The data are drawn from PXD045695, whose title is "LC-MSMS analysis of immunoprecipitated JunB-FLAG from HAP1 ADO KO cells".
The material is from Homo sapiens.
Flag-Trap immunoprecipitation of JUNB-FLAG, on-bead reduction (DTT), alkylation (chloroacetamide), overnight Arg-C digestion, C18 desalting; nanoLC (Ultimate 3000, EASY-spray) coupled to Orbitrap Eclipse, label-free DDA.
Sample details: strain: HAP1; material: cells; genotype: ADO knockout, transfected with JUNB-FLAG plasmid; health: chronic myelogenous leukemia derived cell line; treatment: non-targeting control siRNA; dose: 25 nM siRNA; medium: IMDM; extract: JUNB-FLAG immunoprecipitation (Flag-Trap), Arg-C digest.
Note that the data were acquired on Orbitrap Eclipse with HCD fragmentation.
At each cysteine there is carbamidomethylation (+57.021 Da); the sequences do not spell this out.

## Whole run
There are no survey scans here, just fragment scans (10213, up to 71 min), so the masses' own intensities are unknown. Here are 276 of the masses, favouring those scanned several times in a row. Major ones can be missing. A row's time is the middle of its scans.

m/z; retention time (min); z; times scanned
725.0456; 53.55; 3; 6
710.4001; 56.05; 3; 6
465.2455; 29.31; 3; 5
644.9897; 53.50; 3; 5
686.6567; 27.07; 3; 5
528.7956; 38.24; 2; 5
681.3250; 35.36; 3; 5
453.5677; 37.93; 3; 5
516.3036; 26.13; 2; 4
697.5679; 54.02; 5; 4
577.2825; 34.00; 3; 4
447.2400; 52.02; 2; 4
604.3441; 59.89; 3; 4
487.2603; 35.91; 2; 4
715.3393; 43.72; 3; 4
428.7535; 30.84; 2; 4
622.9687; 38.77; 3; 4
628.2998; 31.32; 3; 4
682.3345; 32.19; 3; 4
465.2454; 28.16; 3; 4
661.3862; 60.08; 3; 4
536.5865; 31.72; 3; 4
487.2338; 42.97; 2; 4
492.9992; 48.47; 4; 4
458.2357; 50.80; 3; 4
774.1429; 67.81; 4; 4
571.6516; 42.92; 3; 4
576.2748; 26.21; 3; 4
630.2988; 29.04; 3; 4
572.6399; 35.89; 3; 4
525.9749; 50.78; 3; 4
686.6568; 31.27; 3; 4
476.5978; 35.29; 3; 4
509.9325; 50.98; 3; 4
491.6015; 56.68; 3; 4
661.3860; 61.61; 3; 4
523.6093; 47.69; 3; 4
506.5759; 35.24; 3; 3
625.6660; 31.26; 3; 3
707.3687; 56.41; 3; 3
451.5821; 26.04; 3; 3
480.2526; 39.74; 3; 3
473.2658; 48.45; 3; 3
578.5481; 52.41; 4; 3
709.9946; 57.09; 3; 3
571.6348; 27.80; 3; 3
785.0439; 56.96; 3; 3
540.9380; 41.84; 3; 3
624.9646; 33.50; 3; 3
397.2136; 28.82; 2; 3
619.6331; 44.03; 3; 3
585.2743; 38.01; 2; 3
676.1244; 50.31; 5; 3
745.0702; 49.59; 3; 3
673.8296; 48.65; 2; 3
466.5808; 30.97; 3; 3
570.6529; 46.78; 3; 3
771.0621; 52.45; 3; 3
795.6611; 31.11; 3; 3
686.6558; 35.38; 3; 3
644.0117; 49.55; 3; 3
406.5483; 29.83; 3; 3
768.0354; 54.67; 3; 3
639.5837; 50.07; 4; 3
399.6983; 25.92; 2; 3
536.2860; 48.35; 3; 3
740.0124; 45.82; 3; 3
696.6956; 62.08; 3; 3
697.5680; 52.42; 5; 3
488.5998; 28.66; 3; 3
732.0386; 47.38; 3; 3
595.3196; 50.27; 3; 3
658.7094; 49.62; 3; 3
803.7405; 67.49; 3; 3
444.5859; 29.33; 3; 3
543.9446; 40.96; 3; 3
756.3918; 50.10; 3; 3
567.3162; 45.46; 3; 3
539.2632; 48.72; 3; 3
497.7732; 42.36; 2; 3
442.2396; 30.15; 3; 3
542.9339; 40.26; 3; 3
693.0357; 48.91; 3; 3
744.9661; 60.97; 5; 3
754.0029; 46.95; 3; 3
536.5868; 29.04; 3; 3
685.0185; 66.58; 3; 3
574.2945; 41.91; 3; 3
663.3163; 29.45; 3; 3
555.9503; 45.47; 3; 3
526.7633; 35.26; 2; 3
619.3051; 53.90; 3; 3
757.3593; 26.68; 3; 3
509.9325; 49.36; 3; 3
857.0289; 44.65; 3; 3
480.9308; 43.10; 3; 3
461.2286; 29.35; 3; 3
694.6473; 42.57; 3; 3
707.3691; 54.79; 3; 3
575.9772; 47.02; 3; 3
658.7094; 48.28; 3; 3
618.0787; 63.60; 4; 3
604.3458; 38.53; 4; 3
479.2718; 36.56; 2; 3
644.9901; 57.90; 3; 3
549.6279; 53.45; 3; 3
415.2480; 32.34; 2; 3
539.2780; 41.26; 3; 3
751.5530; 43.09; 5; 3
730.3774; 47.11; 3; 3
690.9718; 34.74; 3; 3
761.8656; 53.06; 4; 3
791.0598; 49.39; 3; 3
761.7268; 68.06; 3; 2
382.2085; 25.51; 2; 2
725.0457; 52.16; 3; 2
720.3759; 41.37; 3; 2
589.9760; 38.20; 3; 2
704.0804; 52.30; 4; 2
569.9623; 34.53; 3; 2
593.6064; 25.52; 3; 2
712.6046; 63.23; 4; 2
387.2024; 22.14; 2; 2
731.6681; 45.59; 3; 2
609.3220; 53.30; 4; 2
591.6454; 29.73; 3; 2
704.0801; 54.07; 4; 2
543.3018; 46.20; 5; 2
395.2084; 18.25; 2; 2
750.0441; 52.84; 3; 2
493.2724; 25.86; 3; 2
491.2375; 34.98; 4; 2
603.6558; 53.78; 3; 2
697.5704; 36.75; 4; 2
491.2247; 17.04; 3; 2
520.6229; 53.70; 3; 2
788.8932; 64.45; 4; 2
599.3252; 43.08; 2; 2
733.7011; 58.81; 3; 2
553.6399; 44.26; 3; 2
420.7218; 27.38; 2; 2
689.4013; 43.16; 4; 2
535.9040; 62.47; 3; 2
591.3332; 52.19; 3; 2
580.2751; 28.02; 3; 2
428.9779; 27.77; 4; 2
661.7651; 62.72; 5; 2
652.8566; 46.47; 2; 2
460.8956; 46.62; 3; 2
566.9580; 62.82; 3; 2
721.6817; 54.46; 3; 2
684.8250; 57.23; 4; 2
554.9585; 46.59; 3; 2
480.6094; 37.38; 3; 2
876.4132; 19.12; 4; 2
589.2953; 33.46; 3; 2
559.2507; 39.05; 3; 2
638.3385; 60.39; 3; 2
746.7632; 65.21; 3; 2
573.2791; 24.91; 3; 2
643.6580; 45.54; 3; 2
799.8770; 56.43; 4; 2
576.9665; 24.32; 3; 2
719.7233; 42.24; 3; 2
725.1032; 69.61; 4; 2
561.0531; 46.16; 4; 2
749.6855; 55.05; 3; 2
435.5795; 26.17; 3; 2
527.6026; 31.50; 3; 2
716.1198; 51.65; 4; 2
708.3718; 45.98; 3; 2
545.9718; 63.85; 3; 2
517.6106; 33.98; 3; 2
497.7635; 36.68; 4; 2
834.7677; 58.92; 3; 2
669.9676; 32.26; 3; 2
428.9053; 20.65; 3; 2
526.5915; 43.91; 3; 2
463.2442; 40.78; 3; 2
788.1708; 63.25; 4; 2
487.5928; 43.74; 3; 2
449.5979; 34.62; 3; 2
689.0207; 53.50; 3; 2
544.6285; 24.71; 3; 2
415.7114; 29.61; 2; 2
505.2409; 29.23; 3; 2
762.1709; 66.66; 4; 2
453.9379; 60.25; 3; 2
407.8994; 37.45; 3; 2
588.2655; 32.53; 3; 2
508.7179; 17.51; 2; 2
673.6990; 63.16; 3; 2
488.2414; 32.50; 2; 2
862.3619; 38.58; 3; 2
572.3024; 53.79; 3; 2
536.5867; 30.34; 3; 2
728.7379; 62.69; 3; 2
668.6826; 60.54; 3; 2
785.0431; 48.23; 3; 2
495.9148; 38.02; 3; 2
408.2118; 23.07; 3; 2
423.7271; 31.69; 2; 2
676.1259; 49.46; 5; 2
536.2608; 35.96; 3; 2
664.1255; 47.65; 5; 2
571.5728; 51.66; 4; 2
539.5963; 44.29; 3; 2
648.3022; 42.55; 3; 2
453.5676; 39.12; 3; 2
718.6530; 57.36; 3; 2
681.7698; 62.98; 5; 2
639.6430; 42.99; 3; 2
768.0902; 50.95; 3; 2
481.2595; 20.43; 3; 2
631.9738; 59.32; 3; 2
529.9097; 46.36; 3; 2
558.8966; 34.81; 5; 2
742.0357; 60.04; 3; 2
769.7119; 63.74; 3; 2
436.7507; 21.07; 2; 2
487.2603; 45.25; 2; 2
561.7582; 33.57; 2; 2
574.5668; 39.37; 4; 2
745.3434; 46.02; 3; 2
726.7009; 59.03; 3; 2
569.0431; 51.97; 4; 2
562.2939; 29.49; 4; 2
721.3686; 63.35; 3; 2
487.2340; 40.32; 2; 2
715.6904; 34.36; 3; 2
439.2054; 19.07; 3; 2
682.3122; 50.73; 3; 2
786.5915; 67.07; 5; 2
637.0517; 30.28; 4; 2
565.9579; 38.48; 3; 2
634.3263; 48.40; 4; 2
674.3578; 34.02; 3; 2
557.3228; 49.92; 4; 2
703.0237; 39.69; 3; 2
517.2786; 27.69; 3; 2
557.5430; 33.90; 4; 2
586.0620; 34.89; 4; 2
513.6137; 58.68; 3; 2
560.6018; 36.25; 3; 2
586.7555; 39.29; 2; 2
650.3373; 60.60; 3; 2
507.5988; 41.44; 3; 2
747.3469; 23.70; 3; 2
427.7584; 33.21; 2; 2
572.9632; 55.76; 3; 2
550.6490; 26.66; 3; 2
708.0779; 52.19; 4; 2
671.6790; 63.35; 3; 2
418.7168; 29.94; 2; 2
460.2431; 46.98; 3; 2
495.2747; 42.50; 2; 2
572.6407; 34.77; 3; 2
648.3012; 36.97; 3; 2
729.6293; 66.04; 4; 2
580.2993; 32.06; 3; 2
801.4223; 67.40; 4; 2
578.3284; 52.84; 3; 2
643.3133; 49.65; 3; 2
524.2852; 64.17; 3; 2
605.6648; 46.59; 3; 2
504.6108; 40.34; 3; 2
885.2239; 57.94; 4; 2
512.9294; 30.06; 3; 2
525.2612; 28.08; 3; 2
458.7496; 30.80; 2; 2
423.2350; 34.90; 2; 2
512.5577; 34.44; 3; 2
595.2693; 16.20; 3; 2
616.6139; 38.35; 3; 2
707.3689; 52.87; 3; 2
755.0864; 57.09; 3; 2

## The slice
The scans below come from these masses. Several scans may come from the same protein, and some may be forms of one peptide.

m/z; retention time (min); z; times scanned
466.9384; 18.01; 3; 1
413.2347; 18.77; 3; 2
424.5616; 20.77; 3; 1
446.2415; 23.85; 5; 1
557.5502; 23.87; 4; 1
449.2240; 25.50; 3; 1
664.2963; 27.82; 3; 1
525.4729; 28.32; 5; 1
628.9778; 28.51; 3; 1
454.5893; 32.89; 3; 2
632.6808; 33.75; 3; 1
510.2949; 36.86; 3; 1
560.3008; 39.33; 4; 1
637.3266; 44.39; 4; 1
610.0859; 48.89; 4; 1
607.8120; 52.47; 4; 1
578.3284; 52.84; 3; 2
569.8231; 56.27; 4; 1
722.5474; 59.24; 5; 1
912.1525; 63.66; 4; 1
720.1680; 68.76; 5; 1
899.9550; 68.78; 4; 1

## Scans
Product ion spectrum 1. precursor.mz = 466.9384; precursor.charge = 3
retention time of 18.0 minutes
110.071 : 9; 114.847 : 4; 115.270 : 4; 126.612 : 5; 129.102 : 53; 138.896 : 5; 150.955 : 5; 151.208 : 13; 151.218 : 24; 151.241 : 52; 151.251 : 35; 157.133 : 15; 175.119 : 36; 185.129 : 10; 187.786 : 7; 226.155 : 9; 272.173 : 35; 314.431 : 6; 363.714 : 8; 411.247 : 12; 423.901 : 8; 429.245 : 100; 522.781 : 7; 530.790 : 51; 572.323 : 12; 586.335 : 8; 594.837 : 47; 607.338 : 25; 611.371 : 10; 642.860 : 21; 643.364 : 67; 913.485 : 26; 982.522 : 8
Marked peaks: y1 +R 175.12, y8 2+ 530.79, y9 2+ +K 594.84, y10 2+ +P 643.36, y10 3+ 429.25
Proposed peptide: IPKVKCLRNDR
Probability correct: 95%

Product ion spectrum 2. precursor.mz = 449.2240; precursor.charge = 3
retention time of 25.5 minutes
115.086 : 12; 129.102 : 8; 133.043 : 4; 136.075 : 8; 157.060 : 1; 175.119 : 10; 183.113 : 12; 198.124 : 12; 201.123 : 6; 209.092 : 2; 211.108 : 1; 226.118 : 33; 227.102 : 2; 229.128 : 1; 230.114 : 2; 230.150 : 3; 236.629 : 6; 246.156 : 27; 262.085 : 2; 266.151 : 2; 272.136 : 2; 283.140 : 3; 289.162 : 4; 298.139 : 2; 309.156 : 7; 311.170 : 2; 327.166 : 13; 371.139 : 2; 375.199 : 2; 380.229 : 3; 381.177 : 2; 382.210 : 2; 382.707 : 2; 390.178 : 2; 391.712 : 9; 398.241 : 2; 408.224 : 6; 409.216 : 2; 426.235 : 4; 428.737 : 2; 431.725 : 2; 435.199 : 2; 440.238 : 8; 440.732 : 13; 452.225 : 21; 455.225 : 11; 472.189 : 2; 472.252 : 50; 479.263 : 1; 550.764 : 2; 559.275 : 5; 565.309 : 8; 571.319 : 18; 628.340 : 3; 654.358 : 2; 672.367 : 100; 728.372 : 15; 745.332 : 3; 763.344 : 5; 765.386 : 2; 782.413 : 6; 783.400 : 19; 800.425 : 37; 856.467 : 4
Marked peaks: y1 +R 175.12, y2 +N 289.16, y3 +Y 452.23, y4 +I 565.31, y5 +Y 728.37, y6 +K 856.47, y6 2+ 428.74, y7 2+ +T 479.26, y8 2+ +C 559.28, y2-NH3 272.14, y3-NH3 435.20, y8-NH3 2+ 550.76, b2-H2O 211.11, b3-H2O 371.14, b4-H2O 472.19, b6-H2O 763.34, a2 201.12, C(cam) immonium 133.04, Y immonium 136.08
Proposed peptide: EVCTKYIYNR
Probability correct: 99%

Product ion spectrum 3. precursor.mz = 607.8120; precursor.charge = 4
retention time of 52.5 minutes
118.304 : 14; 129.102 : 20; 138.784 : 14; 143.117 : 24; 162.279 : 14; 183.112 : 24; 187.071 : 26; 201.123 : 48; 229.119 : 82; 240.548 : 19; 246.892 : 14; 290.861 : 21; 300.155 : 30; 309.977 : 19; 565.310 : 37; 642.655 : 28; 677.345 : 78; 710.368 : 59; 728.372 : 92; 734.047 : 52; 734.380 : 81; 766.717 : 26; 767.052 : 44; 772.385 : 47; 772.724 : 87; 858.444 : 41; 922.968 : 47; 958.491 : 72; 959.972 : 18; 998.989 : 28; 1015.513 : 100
Marked peaks: y4 565.31, y5 +Y 728.37, y13 2+ 858.44, y14 2+ +E 922.97, y15 2+ +A 958.49, y16 2+ +N 1015.51, y16 3+ 677.35, y17 3+ +V 710.37, y18 3+ +A 734.05, y19 3+ +D 772.39, b2 +ID 229.12, b3 +A 300.16, a2 201.12, internal DA 187.07, y18 3+ M+1 734.38, y19 3+ M+1 772.72
Proposed peptide: IDAVNAETIREVCTKYIYNR
Probability correct: 90%

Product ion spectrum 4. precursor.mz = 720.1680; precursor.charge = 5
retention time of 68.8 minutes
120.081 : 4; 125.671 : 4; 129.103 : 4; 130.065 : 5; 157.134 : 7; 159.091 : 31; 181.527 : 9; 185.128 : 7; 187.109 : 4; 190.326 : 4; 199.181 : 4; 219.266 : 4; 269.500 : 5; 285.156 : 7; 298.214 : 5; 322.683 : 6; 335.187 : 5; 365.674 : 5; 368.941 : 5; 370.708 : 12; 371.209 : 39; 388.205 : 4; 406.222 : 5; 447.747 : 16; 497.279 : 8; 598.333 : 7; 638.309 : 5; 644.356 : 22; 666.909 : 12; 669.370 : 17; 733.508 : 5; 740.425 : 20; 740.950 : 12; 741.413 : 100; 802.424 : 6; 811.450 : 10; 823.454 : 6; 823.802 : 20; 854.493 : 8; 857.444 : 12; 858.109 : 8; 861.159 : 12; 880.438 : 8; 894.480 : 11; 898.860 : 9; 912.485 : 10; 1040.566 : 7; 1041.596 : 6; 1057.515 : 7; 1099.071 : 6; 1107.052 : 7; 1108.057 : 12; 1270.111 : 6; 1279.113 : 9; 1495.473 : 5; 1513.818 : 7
Marked peaks: y5 644.36, y5 2+ 322.68, y6 +P 741.41, y6 2+ 371.21, y7 +L 854.49, y8 +W 1040.57, b6 598.33, b7 +A 669.37, b7 2+ 335.19, b8 2+ +A 370.71, b9 +A 811.45, b9 2+ 406.22, b10 +T 912.49, b20 2+ 1057.52, b21 2+ +V 1107.05, b24 2+ +NTE 1279.11, b2-NH3 2+ 120.08, b10-H2O 894.48, b10-H2O 2+ 447.75, b11-H2O 2+ 497.28, b24-H2O 2+ 1270.11, W immonium 159.09
Proposed peptide: VRGADVAAATVLTFLDSHCEVNTEWLPPMLQR
Probability correct: 90%

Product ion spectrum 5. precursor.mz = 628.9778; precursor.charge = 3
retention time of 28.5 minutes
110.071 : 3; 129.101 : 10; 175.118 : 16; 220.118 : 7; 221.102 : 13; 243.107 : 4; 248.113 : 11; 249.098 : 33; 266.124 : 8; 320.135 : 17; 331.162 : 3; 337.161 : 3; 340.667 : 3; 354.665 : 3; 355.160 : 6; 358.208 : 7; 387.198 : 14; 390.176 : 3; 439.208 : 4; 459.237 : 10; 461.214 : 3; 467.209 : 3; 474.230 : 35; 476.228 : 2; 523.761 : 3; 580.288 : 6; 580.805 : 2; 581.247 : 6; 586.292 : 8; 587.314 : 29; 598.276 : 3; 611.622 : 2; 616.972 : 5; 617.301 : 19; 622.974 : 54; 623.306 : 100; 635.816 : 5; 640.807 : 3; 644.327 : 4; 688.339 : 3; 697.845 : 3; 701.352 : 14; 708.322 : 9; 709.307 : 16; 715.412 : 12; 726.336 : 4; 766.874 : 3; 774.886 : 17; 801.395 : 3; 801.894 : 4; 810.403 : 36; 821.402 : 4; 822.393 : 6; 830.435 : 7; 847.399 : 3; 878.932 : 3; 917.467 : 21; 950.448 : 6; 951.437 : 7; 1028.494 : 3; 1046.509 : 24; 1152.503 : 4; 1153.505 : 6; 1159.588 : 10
Marked peaks: y1 +R 175.12, y3 +PD 387.20, y4 +S 474.23, y5 +L 587.31, y6 +K 715.41, y6 2+ 358.21, y7 +D 830.44, y8 +S 917.47, y8 2+ 459.24, y9 +E 1046.51, y9 2+ 523.76, y10 +L 1159.59, y11 2+ +Q 644.33, y12 2+ +N 701.35, y13 2+ +F 774.89, y14 2+ +A 810.40, y15 2+ +H 878.93, y15 3+ 586.29, b2 +QH 266.12, b3 +A 337.16, b5 +FN 598.28, b6 +Q 726.34, y9-H2O 1028.49, y11-NH3 2+ 635.82, y14-H2O 2+ 801.40, y14-NH3 2+ 801.89, b2-H2O 248.11, b2-NH3 249.10, b3-NH3 320.14, b5-NH3 581.25, b6-H2O 708.32, b6-NH3 709.31, b6-H2O 2+ 354.67, b6-NH3 2+ 355.16, b7-H2O 821.40, b7-NH3 822.39, b8-H2O 950.45, b8-NH3 951.44, b10-H2O 1152.50, b11-H2O 2+ 640.81, b15-NH3 2+ 847.40, prec-H2O 3+ 622.97, prec-NH3 3+ 623.31, internal NQ 243.11, internal SDK 331.16, internal FNQ 390.18, internal AFNQ 461.21, H immonium 110.07
Proposed peptide: QHAFNQLESDKLSPDR
Probability correct: 99%

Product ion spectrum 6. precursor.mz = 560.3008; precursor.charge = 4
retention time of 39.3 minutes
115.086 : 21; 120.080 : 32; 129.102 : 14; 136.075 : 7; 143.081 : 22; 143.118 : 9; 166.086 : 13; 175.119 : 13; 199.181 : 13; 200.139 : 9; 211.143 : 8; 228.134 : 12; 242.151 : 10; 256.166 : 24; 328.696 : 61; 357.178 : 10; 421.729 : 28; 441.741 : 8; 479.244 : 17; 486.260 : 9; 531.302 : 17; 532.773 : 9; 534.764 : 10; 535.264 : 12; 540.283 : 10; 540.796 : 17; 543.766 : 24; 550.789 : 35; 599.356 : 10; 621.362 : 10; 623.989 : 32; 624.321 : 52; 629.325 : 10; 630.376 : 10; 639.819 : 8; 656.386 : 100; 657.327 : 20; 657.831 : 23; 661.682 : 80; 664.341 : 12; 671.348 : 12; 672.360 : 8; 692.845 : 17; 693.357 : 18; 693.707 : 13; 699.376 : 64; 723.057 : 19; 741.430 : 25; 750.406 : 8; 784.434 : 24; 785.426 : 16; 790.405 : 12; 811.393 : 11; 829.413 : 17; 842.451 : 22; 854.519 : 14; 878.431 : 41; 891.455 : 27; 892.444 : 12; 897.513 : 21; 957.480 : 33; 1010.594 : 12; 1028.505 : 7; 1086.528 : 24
Marked peaks: y1 +R 175.12, y5 656.39, y5 2+ 328.70, y6 +E 785.43, y7 +G 842.45, y7 2+ 421.73, y8 +D 957.48, y8 2+ 479.24, y9 +E 1086.53, y9 2+ 543.77, y12 2+ +GGL 657.33, y13 2+ +A 692.85, y17 3+ 623.99, y18 3+ +L 661.68, y19 3+ +L 699.38, y20 3+ +A 723.06, b2 +AA 143.08, b3 +L 256.17, b7 741.43, b8 +L 854.52, y9-H2O 2+ 534.76, a2 115.09, internal LAG 242.15, internal GGLE 357.18, y9-H2O 2+ M+1 535.26, y17 3+ M+1 624.32, y12 2+ M+1 657.83
Proposed peptide: AALLSRELAGGLEDGEPQQKR
Probability correct: 99%
Probably mixed in: QVTCVAWVR (2+), giving b2 228.13, y4 531.30, y5 630.38, y6 790.41, y7 891.46

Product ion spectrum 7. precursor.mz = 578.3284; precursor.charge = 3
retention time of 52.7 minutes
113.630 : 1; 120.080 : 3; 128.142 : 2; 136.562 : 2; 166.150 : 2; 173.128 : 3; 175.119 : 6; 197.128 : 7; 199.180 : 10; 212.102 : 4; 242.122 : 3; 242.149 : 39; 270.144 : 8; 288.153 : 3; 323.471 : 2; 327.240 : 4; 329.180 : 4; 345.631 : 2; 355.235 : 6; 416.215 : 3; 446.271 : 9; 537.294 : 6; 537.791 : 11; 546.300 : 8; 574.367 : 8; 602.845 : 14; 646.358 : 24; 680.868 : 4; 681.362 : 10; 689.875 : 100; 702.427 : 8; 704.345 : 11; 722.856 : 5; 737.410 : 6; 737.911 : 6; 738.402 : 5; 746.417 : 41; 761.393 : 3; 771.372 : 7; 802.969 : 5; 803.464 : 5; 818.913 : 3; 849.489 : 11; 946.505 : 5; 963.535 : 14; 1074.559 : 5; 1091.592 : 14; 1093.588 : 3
Marked peaks: y1 +R 175.12, y4 +GTL 446.27, y5 +K 574.37, y6 +Q 702.43, y7 +F 849.49, y8 +N 963.54, y9 +Q 1091.59, y9 2+ 546.30, y10 2+ +I 602.85, y11 2+ +S 646.36, y12 2+ +S 689.88, y13 2+ +L 746.42, b3 +GAL 242.15, b4 +L 355.24, y8-NH3 946.51, y9-NH3 1074.56, y9-H2O 2+ 537.29, y9-NH3 2+ 537.79, y12-H2O 2+ 680.87, y12-NH3 2+ 681.36, y13-H2O 2+ 737.41, y13-NH3 2+ 737.91, a4 327.24, internal LSS-H2O 270.14, internal LSS 288.15, internal SIQ 329.18, internal SSIQ 416.22, F immonium 120.08
Proposed peptide: GALLSSIQNFQKGTLR
Probability correct: 99%

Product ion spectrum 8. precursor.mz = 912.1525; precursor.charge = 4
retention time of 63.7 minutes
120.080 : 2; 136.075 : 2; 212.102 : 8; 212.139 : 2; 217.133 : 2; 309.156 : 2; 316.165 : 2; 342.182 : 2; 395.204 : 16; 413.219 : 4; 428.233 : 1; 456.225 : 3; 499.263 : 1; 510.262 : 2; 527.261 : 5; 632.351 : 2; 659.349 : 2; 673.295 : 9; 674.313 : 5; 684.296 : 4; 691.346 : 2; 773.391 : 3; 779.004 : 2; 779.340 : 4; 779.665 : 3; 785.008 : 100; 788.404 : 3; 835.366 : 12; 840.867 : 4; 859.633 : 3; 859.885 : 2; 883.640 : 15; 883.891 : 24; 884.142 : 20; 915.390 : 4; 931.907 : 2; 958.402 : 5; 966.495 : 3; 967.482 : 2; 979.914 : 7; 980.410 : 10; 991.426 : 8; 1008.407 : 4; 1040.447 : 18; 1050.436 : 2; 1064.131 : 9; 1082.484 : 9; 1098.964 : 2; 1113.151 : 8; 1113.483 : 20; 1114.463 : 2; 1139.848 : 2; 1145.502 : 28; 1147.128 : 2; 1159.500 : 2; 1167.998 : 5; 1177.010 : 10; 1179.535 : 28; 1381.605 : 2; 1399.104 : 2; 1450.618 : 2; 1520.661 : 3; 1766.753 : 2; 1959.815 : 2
Marked peaks: y3 +GYR 395.20, y5 +YD 673.30, y8 +GYD 1008.41, y14 2+ 835.37, y18 2+ 1050.44, y20 2+ +PR 1177.01, y20 3+ 785.01, y23 3+ +FED 915.39, y24 3+ +E 958.40, y25 3+ +V 991.43, y26 3+ +F 1040.45, y27 3+ +A 1064.13, y28 3+ +F 1113.15, y29 3+ +P 1145.50, y30 4+ +P 883.64, b3 +GGP 212.10, b4 +P 309.16, b5 +F 456.23, b6 +A 527.26, b8 +FV 773.39, y15-H2O 1766.75, y20-H2O 2+ 1168.00, a5 428.23, a6 499.26, internal PFA 316.17, internal PPF 342.18, internal PPFA 413.22, internal PRDAED 684.30, internal PFAFVE 691.35, F immonium 120.08, Y immonium 136.08, y30 4+ M+1 883.89, y30 4+ M+2 884.14, y28 3+ M+1 1113.48
Proposed peptide: GGPPFAFVEFEDPRDAEDAVYGRDGYDYDGYR
Probability correct: 90%

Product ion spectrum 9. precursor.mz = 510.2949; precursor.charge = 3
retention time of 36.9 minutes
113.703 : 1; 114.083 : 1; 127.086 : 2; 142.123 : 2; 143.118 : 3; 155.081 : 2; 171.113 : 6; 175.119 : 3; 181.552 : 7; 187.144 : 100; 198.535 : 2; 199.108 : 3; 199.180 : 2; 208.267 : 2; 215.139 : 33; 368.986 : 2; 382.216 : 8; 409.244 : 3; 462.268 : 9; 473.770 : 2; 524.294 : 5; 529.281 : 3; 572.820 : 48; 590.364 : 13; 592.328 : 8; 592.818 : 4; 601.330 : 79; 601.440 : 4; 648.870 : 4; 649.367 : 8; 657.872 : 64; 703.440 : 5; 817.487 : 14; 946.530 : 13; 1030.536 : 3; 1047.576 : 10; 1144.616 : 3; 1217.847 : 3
Marked peaks: y1 +R 175.12, y4 +SIS 462.27, y5 +K 590.36, y6 +I 703.44, y7 +N 817.49, y7 2+ 409.24, y8 +E 946.53, y8 2+ 473.77, y9 +T 1047.58, y9 2+ 524.29, y10 2+ +P 572.82, y11 2+ +G 601.33, y12 2+ +L 657.87, b2 +TI 215.14, y11-H2O 2+ 592.33, y11-NH3 2+ 592.82, y12-H2O 2+ 648.87, y12-NH3 2+ 649.37, a2 187.14, internal GP-CO 127.09, internal LG-CO 143.12, internal GP 155.08, internal LG 171.11, internal PT 199.11
Proposed peptide: TILGPTENIKSISR
Probability correct: 99%

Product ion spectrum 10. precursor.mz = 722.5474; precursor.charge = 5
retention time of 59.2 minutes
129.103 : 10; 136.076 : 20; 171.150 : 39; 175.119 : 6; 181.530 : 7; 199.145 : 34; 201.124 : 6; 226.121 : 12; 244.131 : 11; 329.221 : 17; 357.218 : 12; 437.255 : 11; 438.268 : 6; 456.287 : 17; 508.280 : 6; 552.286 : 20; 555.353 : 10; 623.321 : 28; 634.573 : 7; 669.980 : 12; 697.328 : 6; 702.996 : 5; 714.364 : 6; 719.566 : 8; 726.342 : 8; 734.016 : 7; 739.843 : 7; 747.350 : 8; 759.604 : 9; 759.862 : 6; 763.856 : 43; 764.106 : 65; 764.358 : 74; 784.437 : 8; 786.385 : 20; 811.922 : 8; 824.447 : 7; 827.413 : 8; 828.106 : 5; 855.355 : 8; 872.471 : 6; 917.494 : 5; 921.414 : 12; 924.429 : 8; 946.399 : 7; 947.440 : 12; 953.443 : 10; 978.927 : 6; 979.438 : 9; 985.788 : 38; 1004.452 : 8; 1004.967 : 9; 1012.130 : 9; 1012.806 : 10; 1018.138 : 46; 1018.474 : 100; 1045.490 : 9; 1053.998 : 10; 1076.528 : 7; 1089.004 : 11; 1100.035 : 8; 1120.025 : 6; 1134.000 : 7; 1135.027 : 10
Marked peaks: y1 +R 175.12, y3 +VY 437.26, y4 +D 552.29, y5 +A 623.32, y6 +Y 786.39, y8 +VC 1045.49, y15 2+ 921.41, y16 2+ +D 978.93, y23 3+ 924.43, y24 3+ +S 953.44, y25 3+ +P 985.79, y26 3+ +P 1018.14, b2 +VV 199.15, b6 555.35, a2 171.15, internal VSG-H2O 226.12, internal VSG 244.13, internal DLK 357.22, Y immonium 136.08, y26 3+ M+1 1018.47
Proposed peptide: VVVSGLPPSGSWQDLKDHMREAGDVCYADVYR isolated at M+2
Probability correct: 85%
Other contenders: VVVSGLPPSGSWQ(+0.98)DLKDHMREAGDVCYADVYR isolated at M+1, 5%
A deamidated peptide is hard to tell from a heavier isotope of the unmodified one.

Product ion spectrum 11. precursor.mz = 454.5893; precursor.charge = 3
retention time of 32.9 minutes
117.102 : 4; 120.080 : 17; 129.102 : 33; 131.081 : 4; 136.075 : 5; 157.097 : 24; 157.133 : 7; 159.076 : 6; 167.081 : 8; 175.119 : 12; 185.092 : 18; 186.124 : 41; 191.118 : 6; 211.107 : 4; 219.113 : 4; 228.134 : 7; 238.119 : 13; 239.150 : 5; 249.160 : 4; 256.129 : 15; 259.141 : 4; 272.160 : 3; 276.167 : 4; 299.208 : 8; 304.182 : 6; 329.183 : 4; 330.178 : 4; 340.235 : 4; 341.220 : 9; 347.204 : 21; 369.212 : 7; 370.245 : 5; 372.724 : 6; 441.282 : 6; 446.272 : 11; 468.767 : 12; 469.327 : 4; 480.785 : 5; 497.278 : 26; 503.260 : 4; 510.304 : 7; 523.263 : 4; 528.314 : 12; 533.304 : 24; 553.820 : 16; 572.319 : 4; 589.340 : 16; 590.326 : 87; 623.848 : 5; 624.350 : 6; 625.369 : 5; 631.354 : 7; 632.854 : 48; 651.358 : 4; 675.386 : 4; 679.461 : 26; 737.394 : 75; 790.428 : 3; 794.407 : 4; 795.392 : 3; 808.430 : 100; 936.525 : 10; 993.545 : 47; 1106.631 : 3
Marked peaks: y1 +R 175.12, y2 +T 276.17, y3 +A 347.20, y4 +V 446.27, y5 +S 533.30, y6 +G 590.33, y7 +F 737.39, y8 +A 808.43, y9 +K 936.53, y9 2+ 468.77, y10 +G 993.55, y10 2+ 497.28, y11 +I 1106.63, y11 2+ 553.82, y12 2+ +A 589.34, y13 2+ +S 632.85, b2 +PS 185.09, b3 +A 256.13, b4 +I 369.21, b7 +GKA 625.37, y2-NH3 259.14, y3-NH3 330.18, y6-H2O 572.32, y8-H2O 790.43, y13-H2O 2+ 623.85, b2-H2O 167.08, b3-H2O 238.12, b7-H2O 2+ 304.18, a2 157.10, a3 228.13, a4 341.22, internal SA-CO 131.08, internal SA 159.08, internal GK 186.12, internal AF-CO 191.12, internal AF 219.11, internal SAI 272.16, internal IGK 299.21, internal SAIG 329.18, internal AIGK 370.25, F immonium 120.08, y13-H2O 2+ M+1 624.35
Proposed peptide: PSAIGKAFGSVATR
Probability correct: 99%

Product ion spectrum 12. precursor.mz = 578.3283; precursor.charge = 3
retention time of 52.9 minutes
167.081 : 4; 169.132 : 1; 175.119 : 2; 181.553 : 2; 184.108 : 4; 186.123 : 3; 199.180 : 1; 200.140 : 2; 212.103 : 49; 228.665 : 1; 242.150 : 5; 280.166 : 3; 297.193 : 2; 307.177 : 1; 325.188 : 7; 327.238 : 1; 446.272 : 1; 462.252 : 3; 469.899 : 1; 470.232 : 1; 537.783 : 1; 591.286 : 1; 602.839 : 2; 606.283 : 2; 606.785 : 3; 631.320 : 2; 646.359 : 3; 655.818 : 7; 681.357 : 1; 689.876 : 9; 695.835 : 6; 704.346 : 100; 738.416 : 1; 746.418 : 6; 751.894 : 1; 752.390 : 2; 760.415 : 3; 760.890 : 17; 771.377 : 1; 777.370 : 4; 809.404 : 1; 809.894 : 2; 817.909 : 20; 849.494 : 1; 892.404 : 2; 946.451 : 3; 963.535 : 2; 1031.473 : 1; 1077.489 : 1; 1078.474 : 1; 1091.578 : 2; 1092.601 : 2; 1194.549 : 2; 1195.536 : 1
Same precursor as scan 7 and at about the same time. Shared peaks include that scan's y1, y4, y7, y8, y10 2+, y11 2+, y12 2+ and y13 2+.
Marked peaks: y1 +R 175.12, y4 +GTL 446.27, y7 +FQK 849.49, y8 +N 963.54, y10 2+ +IQ 602.84, y11 2+ +S 646.36, y12 2+ +S 689.88, y13 2+ +L 746.42, b3 +GAL 242.15, y3-H2O 2+ 186.12, y9-NH3 2+ 537.78, y12-NH3 2+ 681.36
Proposed peptide: GALLSSIQNFQKGTLR
Probability correct: 90%

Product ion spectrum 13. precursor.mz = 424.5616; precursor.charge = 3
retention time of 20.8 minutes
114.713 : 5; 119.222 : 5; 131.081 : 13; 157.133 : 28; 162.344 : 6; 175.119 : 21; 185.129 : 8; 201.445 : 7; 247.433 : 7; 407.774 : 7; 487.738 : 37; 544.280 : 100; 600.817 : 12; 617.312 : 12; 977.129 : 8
Marked peaks: y1 +R 175.12, y8 2+ 487.74, y9 2+ +L 544.28, y10 2+ +L 600.82, b2 +AL 185.13, a2 157.13
Proposed peptide: ALLQGEREAER
Probability correct: 90%

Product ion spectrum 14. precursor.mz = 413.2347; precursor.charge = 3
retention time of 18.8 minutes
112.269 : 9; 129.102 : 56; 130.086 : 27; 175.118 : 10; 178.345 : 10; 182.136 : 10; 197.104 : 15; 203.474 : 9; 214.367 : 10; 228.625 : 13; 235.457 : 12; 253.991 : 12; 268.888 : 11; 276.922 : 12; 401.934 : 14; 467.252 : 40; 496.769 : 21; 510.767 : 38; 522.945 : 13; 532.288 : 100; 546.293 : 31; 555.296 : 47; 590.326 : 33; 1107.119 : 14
Marked peaks: y1 +R 175.12, y6 590.33, y10 2+ 555.30, b9 2+ 496.77, b10 2+ +A 532.29, y10-H2O 2+ 546.29
Proposed peptide: KYDLKGSTVAR
Probability correct: 90%

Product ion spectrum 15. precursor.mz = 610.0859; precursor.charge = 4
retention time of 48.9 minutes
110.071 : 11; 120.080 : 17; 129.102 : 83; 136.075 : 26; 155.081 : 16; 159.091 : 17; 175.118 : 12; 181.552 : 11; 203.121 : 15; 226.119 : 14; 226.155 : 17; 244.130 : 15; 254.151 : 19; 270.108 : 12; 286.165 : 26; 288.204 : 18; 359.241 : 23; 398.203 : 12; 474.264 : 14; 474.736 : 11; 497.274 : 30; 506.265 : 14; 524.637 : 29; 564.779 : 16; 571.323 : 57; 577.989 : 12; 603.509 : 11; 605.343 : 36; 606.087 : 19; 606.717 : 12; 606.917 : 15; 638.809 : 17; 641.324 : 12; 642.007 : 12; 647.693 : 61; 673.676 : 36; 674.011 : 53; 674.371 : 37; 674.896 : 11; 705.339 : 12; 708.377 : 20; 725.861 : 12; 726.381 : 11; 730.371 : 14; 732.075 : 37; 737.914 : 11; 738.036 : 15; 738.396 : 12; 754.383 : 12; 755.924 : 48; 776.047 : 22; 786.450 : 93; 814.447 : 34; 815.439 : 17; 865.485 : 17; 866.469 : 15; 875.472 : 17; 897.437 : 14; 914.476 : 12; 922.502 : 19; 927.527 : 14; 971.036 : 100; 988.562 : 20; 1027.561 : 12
Marked peaks: y1 +R 175.12, y2 +L 288.20, y13 2+ 786.45, y13 3+ 524.64, y15 2+ +SA 865.49, y16 2+ +N 922.50, y17 2+ +P 971.04, y17 3+ 647.69, y20 3+ +PGV 732.08, b2 +KD 244.13, b4 +PG 398.20, b5 +V 497.27, b7 +PN 708.38, b19 3+ 674.37, b2-H2O 226.12, internal PGV 254.15, internal DPG 270.11, F immonium 120.08
Proposed peptide: KDPGVPNSAPFKEALLREAELR
Probability correct: 90%

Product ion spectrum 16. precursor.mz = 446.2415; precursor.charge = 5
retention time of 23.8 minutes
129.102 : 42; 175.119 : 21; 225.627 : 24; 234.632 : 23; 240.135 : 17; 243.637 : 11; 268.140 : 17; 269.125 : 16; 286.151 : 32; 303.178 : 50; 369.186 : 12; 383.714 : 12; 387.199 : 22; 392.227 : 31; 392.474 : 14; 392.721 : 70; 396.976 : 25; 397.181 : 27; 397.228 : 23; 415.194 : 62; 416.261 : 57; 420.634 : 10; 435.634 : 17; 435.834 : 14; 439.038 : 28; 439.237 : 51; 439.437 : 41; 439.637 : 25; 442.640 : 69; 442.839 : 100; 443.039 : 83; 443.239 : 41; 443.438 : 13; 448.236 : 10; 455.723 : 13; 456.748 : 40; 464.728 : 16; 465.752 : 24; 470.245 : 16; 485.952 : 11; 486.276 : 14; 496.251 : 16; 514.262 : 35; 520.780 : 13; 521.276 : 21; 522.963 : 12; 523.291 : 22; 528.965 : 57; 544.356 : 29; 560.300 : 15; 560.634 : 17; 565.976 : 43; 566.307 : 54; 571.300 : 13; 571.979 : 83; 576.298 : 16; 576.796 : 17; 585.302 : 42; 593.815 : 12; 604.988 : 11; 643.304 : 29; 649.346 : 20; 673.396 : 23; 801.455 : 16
Marked peaks: y1 +R 175.12, y5 673.40, y6 +Q 801.46, y7 2+ +E 465.75, b11 2+ 649.35, y6-H2O 2+ 392.23, y6-NH3 2+ 392.72, y7-H2O 2+ 456.75, prec-H2O 5+ 442.64, prec-NH3 5+ 442.84, internal EQKQ 514.26, prec-NH3 5+ M+1 443.04, prec-NH3 5+ M+2 443.24, prec-NH3 5+ M+3 443.44
Proposed peptide: KRMSPKPELTEEQKQEIR
Probability correct: 60%

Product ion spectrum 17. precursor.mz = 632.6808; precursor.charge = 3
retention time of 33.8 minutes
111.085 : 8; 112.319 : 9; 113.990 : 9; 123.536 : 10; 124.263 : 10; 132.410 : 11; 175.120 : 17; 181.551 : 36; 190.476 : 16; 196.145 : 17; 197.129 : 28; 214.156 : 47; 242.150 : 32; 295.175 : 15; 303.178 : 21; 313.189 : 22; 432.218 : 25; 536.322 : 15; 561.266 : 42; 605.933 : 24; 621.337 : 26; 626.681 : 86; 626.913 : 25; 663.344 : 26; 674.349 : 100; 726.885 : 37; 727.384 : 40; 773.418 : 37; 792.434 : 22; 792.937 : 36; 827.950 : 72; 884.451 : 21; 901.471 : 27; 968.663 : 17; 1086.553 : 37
Marked peaks: y1 +R 175.12, y2 +Q 303.18, y3 +E 432.22, y4 +E 561.27, y5 +I 674.35, y6 +V 773.42, y7 +Q 901.47, y9 +GQ 1086.55, y13 2+ 792.43, y14 2+ +A 827.95, b2 +QL 242.15, b3 +A 313.19, y7-NH3 884.45, y11-NH3 2+ 663.34, y12-H2O 2+ 726.89, y12-NH3 2+ 727.38, b3-H2O 295.18, b5-H2O 536.32, a2 214.16, prec-H2O 3+ 626.68, y13 2+ M+1 792.94
Proposed peptide: QLALQQKGQQVIEEQR
Probability correct: 99%

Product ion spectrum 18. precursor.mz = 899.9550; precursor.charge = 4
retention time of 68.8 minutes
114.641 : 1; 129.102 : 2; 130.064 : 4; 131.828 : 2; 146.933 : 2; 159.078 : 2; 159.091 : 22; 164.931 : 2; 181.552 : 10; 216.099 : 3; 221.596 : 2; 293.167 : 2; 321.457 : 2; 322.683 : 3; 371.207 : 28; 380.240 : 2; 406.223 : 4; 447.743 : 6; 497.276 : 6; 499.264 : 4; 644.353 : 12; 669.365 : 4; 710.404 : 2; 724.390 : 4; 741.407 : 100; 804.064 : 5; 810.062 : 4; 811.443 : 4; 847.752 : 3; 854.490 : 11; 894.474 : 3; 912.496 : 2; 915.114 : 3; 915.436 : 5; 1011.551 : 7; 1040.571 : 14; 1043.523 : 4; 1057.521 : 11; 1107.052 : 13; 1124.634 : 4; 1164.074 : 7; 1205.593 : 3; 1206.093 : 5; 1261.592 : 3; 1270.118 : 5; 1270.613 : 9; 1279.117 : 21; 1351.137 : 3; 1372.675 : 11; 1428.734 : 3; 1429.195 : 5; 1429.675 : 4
Same neutral mass as scan 4, at another charge and at about the same time. Recurring here: that scan's b21 2+, b24 2+, y5, y5 2+, y6, y6 2+, y7 and y8.
Marked peaks: y5 644.35, y5 2+ 322.68, y6 +P 741.41, y6 2+ 371.21, y7 +L 854.49, y8 +W 1040.57, y24 2+ 1429.20, b5 499.26, b7 +VA 669.37, b9 +AA 811.44, b9 2+ 406.22, b10 +T 912.50, b11 +V 1011.55, b12 +L 1124.63, b20 2+ 1057.52, b21 2+ +V 1107.05, b22 2+ +N 1164.07, b23 3+ +T 810.06, b24 2+ +E 1279.12, b25 3+ +W 915.11, y6-NH3 724.39, b10-H2O 894.47, b10-H2O 2+ 447.74, b11-H2O 2+ 497.28, b23-H2O 2+ 1205.59, b23-NH3 2+ 1206.09, b24-H2O 2+ 1270.12, b24-NH3 2+ 1270.61, internal NT 216.10, W immonium 159.09
Proposed peptide: VRGADVAAATVLTFLDSHCEVNTEWLPPMLQR
Probability correct: 90%

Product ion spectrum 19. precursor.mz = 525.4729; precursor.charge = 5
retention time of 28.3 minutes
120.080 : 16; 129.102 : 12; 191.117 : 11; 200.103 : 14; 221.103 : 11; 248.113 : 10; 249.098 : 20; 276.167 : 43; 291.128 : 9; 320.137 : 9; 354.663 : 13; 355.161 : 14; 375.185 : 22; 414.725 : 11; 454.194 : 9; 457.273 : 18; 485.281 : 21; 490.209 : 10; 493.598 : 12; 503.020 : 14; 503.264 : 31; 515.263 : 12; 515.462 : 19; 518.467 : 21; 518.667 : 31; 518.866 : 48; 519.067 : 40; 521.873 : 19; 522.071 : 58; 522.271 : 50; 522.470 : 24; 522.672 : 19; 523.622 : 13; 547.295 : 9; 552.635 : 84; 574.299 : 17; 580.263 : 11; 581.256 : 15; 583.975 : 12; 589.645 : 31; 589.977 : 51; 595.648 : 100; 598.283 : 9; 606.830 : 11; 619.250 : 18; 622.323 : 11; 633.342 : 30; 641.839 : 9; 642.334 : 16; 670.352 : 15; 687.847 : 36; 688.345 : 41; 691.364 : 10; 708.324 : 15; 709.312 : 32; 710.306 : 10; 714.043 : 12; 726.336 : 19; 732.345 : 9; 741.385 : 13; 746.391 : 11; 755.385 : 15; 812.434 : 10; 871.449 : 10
Marked peaks: y2 +TR 276.17, y4 +RD 547.30, y7 2+ +RPI 457.27, y10 2+ +SPD 606.83, y12 3+ +KL 485.28, y13 3+ +D 523.62, y14 3+ +S 552.64, y15 3+ +E 595.65, y16 3+ +L 633.34, y18 3+ +NQ 714.04, b6 726.34, b2-H2O 248.11, b2-NH3 249.10, b3-NH3 320.14, b5-H2O 580.26, b5-NH3 2+ 291.13, b6-H2O 708.32, b6-NH3 709.31, b6-H2O 2+ 354.66, b6-NH3 2+ 355.16, prec-H2O 5+ 521.87, prec-NH3 5+ 522.07, internal FNQL 503.26, F immonium 120.08, prec-NH3 5+ M+1 522.27, prec-NH3 5+ M+2 522.47, prec-NH3 5+ M+3 522.67
Proposed peptide: QHAFNQLESDKLSPDRPIRDTR
Probability correct: 99%

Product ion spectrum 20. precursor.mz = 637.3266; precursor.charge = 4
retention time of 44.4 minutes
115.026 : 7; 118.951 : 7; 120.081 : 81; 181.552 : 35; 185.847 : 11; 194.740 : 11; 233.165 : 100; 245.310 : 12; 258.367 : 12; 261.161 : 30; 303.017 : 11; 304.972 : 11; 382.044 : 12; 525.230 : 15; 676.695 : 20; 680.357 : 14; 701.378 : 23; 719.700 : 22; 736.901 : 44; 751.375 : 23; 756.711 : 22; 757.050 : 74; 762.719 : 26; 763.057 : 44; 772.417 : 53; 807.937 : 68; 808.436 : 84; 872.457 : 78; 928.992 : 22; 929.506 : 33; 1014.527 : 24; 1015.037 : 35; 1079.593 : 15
Marked peaks: y7 929.51, y11 2+ 701.38, y12 2+ +A 736.90, y13 2+ +A 772.42, y14 2+ +A 807.94, y15 2+ +E 872.46, y16 2+ +L 928.99, y18 2+ +GN 1014.53, y18 3+ 676.70, y19 3+ +E 719.70, y20 3+ +E 762.72, b2 +FL 261.16, a2 233.17, F immonium 120.08, y20 3+ M+1 763.06, y14 2+ M+1 808.44, y18 2+ M+1 1015.04
Proposed peptide: FLEEGNLEAAASEKQRVEELQR
Probability correct: 90%

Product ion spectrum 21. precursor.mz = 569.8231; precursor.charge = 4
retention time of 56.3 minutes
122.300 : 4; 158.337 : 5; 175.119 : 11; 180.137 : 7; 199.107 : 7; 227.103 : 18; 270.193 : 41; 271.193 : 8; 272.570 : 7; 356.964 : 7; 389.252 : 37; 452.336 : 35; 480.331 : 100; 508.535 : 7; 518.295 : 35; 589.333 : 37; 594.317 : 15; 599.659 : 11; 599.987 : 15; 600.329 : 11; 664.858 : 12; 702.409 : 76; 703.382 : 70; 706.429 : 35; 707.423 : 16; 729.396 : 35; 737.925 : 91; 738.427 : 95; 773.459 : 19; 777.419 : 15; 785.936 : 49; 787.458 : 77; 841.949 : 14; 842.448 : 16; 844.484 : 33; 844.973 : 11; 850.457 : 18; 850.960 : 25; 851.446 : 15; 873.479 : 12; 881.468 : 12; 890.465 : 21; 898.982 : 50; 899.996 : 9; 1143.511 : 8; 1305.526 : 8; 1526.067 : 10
Marked peaks: y1 +R 175.12, y3 +TI 389.25, y4 +E 518.30, y5 +A 589.33, y6 +N 703.38, y8 +AV 873.48, y13 2+ 729.40, y14 2+ +L 785.94, y15 2+ +E 850.46, y16 2+ +P 898.98, y16 3+ 599.66, b2 +RI 270.19, b4 +PI 480.33, b6 +PE 706.43, b12 2+ 702.41, b13 2+ +A 737.93, b14 2+ +V 787.46, b15 2+ +N 844.48, y14-NH3 2+ 777.42, y15-NH3 2+ 841.95, y16-NH3 2+ 890.47, a4 452.34, internal PE-CO 199.11, internal PE 227.10, b13 2+ M+1 738.43, y15-NH3 2+ M+1 842.45, y15 2+ M+1 850.96
Proposed peptide: RIPIPELEARIDAVNAETIR
Probability correct: 99%

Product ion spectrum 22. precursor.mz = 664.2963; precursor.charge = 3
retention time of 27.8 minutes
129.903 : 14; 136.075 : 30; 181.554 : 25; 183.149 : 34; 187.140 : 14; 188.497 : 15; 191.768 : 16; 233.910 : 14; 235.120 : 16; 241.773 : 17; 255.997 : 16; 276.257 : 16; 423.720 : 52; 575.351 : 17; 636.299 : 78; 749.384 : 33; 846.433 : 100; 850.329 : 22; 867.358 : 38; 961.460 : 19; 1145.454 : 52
Marked peaks: y6 636.30, y7 +I 749.38, y8 +P 846.43, y8 2+ 423.72, y9 +D 961.46, b2 +PH 235.12, b9 867.36, b11 +YD 1145.45, b9-NH3 850.33, Y immonium 136.08
Proposed peptide: PHNASSADSYDPISTDASR
Probability correct: 90%

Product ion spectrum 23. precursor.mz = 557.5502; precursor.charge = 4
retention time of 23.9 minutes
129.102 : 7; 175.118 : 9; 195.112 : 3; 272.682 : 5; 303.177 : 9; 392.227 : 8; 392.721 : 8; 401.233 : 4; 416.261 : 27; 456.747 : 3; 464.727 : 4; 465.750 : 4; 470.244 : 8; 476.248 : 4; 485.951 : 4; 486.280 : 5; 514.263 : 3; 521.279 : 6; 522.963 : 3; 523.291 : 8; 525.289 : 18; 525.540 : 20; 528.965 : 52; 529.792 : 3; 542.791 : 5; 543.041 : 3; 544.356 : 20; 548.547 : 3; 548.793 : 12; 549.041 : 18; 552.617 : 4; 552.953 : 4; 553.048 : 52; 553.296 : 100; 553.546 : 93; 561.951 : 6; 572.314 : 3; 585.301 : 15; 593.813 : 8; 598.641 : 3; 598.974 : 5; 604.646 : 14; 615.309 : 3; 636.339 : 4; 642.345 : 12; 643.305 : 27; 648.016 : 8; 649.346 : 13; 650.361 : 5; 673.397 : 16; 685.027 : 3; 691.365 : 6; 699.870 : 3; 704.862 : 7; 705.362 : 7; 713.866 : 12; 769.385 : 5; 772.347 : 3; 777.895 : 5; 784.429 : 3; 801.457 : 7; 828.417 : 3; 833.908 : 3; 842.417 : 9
Marked peaks: y1 +R 175.12, y5 673.40, y6 +Q 801.46, y6 2+ 401.23, y7 2+ +E 465.75, y15 3+ 604.65, b11 2+ 649.35, b12 2+ +E 713.87, b12 3+ 476.25, b13 2+ +Q 777.90, b17 3+ 685.03, y6-NH3 784.43, y6-H2O 2+ 392.23, y6-NH3 2+ 392.72, y7-H2O 2+ 456.75, b12-H2O 2+ 704.86, b12-NH3 2+ 705.36, b13-NH3 2+ 769.39, prec-H2O 4+ 553.05, prec-NH3 4+ 553.30, internal EQKQ 514.26, prec-NH3 4+ M+1 553.55
Proposed peptide: KRMSPKPELTEEQKQEIR
Probability correct: 90%

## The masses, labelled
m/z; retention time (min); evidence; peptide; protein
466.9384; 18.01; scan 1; IPKVKCLRNDR; GALNT16
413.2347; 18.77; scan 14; KYDLKGSTVAR; PIP4K2B (or a close relative)
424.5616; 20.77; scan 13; ALLQGEREAER; PHLDB1
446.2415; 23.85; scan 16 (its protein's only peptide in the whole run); KRMSPKPELTEEQKQEIR (uncertain); CETN2, if the peptide is right (rests on one peptide)
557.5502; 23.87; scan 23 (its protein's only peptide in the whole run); KRMSPKPELTEEQKQEIR; CETN2 (rests on one peptide)
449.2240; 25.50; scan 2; EVCTKYIYNR; PMPCB
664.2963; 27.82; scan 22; PHNASSADSYDPISTDASR; -
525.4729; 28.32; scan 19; QHAFNQLESDKLSPDRPIRDTR; GALNT16
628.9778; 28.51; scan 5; QHAFNQLESDKLSPDR; GALNT16
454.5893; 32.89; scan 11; PSAIGKAFGSVATR; GALNT16
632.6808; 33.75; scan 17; QLALQQKGQQVIEEQR; PHLDB1
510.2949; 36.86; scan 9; TILGPTENIKSISR; PMPCB
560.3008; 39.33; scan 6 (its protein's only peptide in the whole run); AALLSRELAGGLEDGEPQQKR; ELAC2 (rests on one peptide)
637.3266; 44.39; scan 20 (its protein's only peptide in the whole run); FLEEGNLEAAASEKQRVEELQR; OSBPL6 (rests on one peptide)
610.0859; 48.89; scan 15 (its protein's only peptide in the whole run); KDPGVPNSAPFKEALLREAELR; GNL3 (rests on one peptide)
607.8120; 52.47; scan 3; IDAVNAETIREVCTKYIYNR; PMPCB
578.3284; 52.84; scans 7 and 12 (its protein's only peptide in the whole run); GALLSSIQNFQKGTLR; PXK (rests on one peptide)
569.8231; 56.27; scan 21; RIPIPELEARIDAVNAETIR; PMPCB
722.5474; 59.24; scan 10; VVVSGLPPSGSWQDLKDHMREAGDVCYADVYR isolated at M+2; SRSF1
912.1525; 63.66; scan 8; GGPPFAFVEFEDPRDAEDAVYGRDGYDYDGYR; SRSF1
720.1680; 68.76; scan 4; VRGADVAAATVLTFLDSHCEVNTEWLPPMLQR; GALNT16
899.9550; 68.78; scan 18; VRGADVAAATVLTFLDSHCEVNTEWLPPMLQR; GALNT16

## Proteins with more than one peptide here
- Scans 1, 4, 5, 11, 18 and 19: 5 peptides of Polypeptide N-acetylgalactosaminyltransferase 16 (GALNT16, Q8N428). These scans cover residues 88-109, 177-187, 196-227 and 387-400 of its 558 residues.
- Scans 2, 3, 9 and 21: 4 peptides of Mitochondrial-processing peptidase subunit beta (PMPCB, O75439). These scans cover residues 210-223 and 432-461 of its 489 residues.
- Scans 8 and 10: 2 peptides of Serine/arginine-rich splicing factor 1 (SRSF1, Q07955). These scans cover residues 52-83 and 123-154 of its 248 residues.
- Scans 13 and 17: 2 peptides of Pleckstrin homology-like domain family B member 1 (PHLDB1, Q86UU1). These scans cover residues 753-763 and 1034-1049 of its 1377 residues.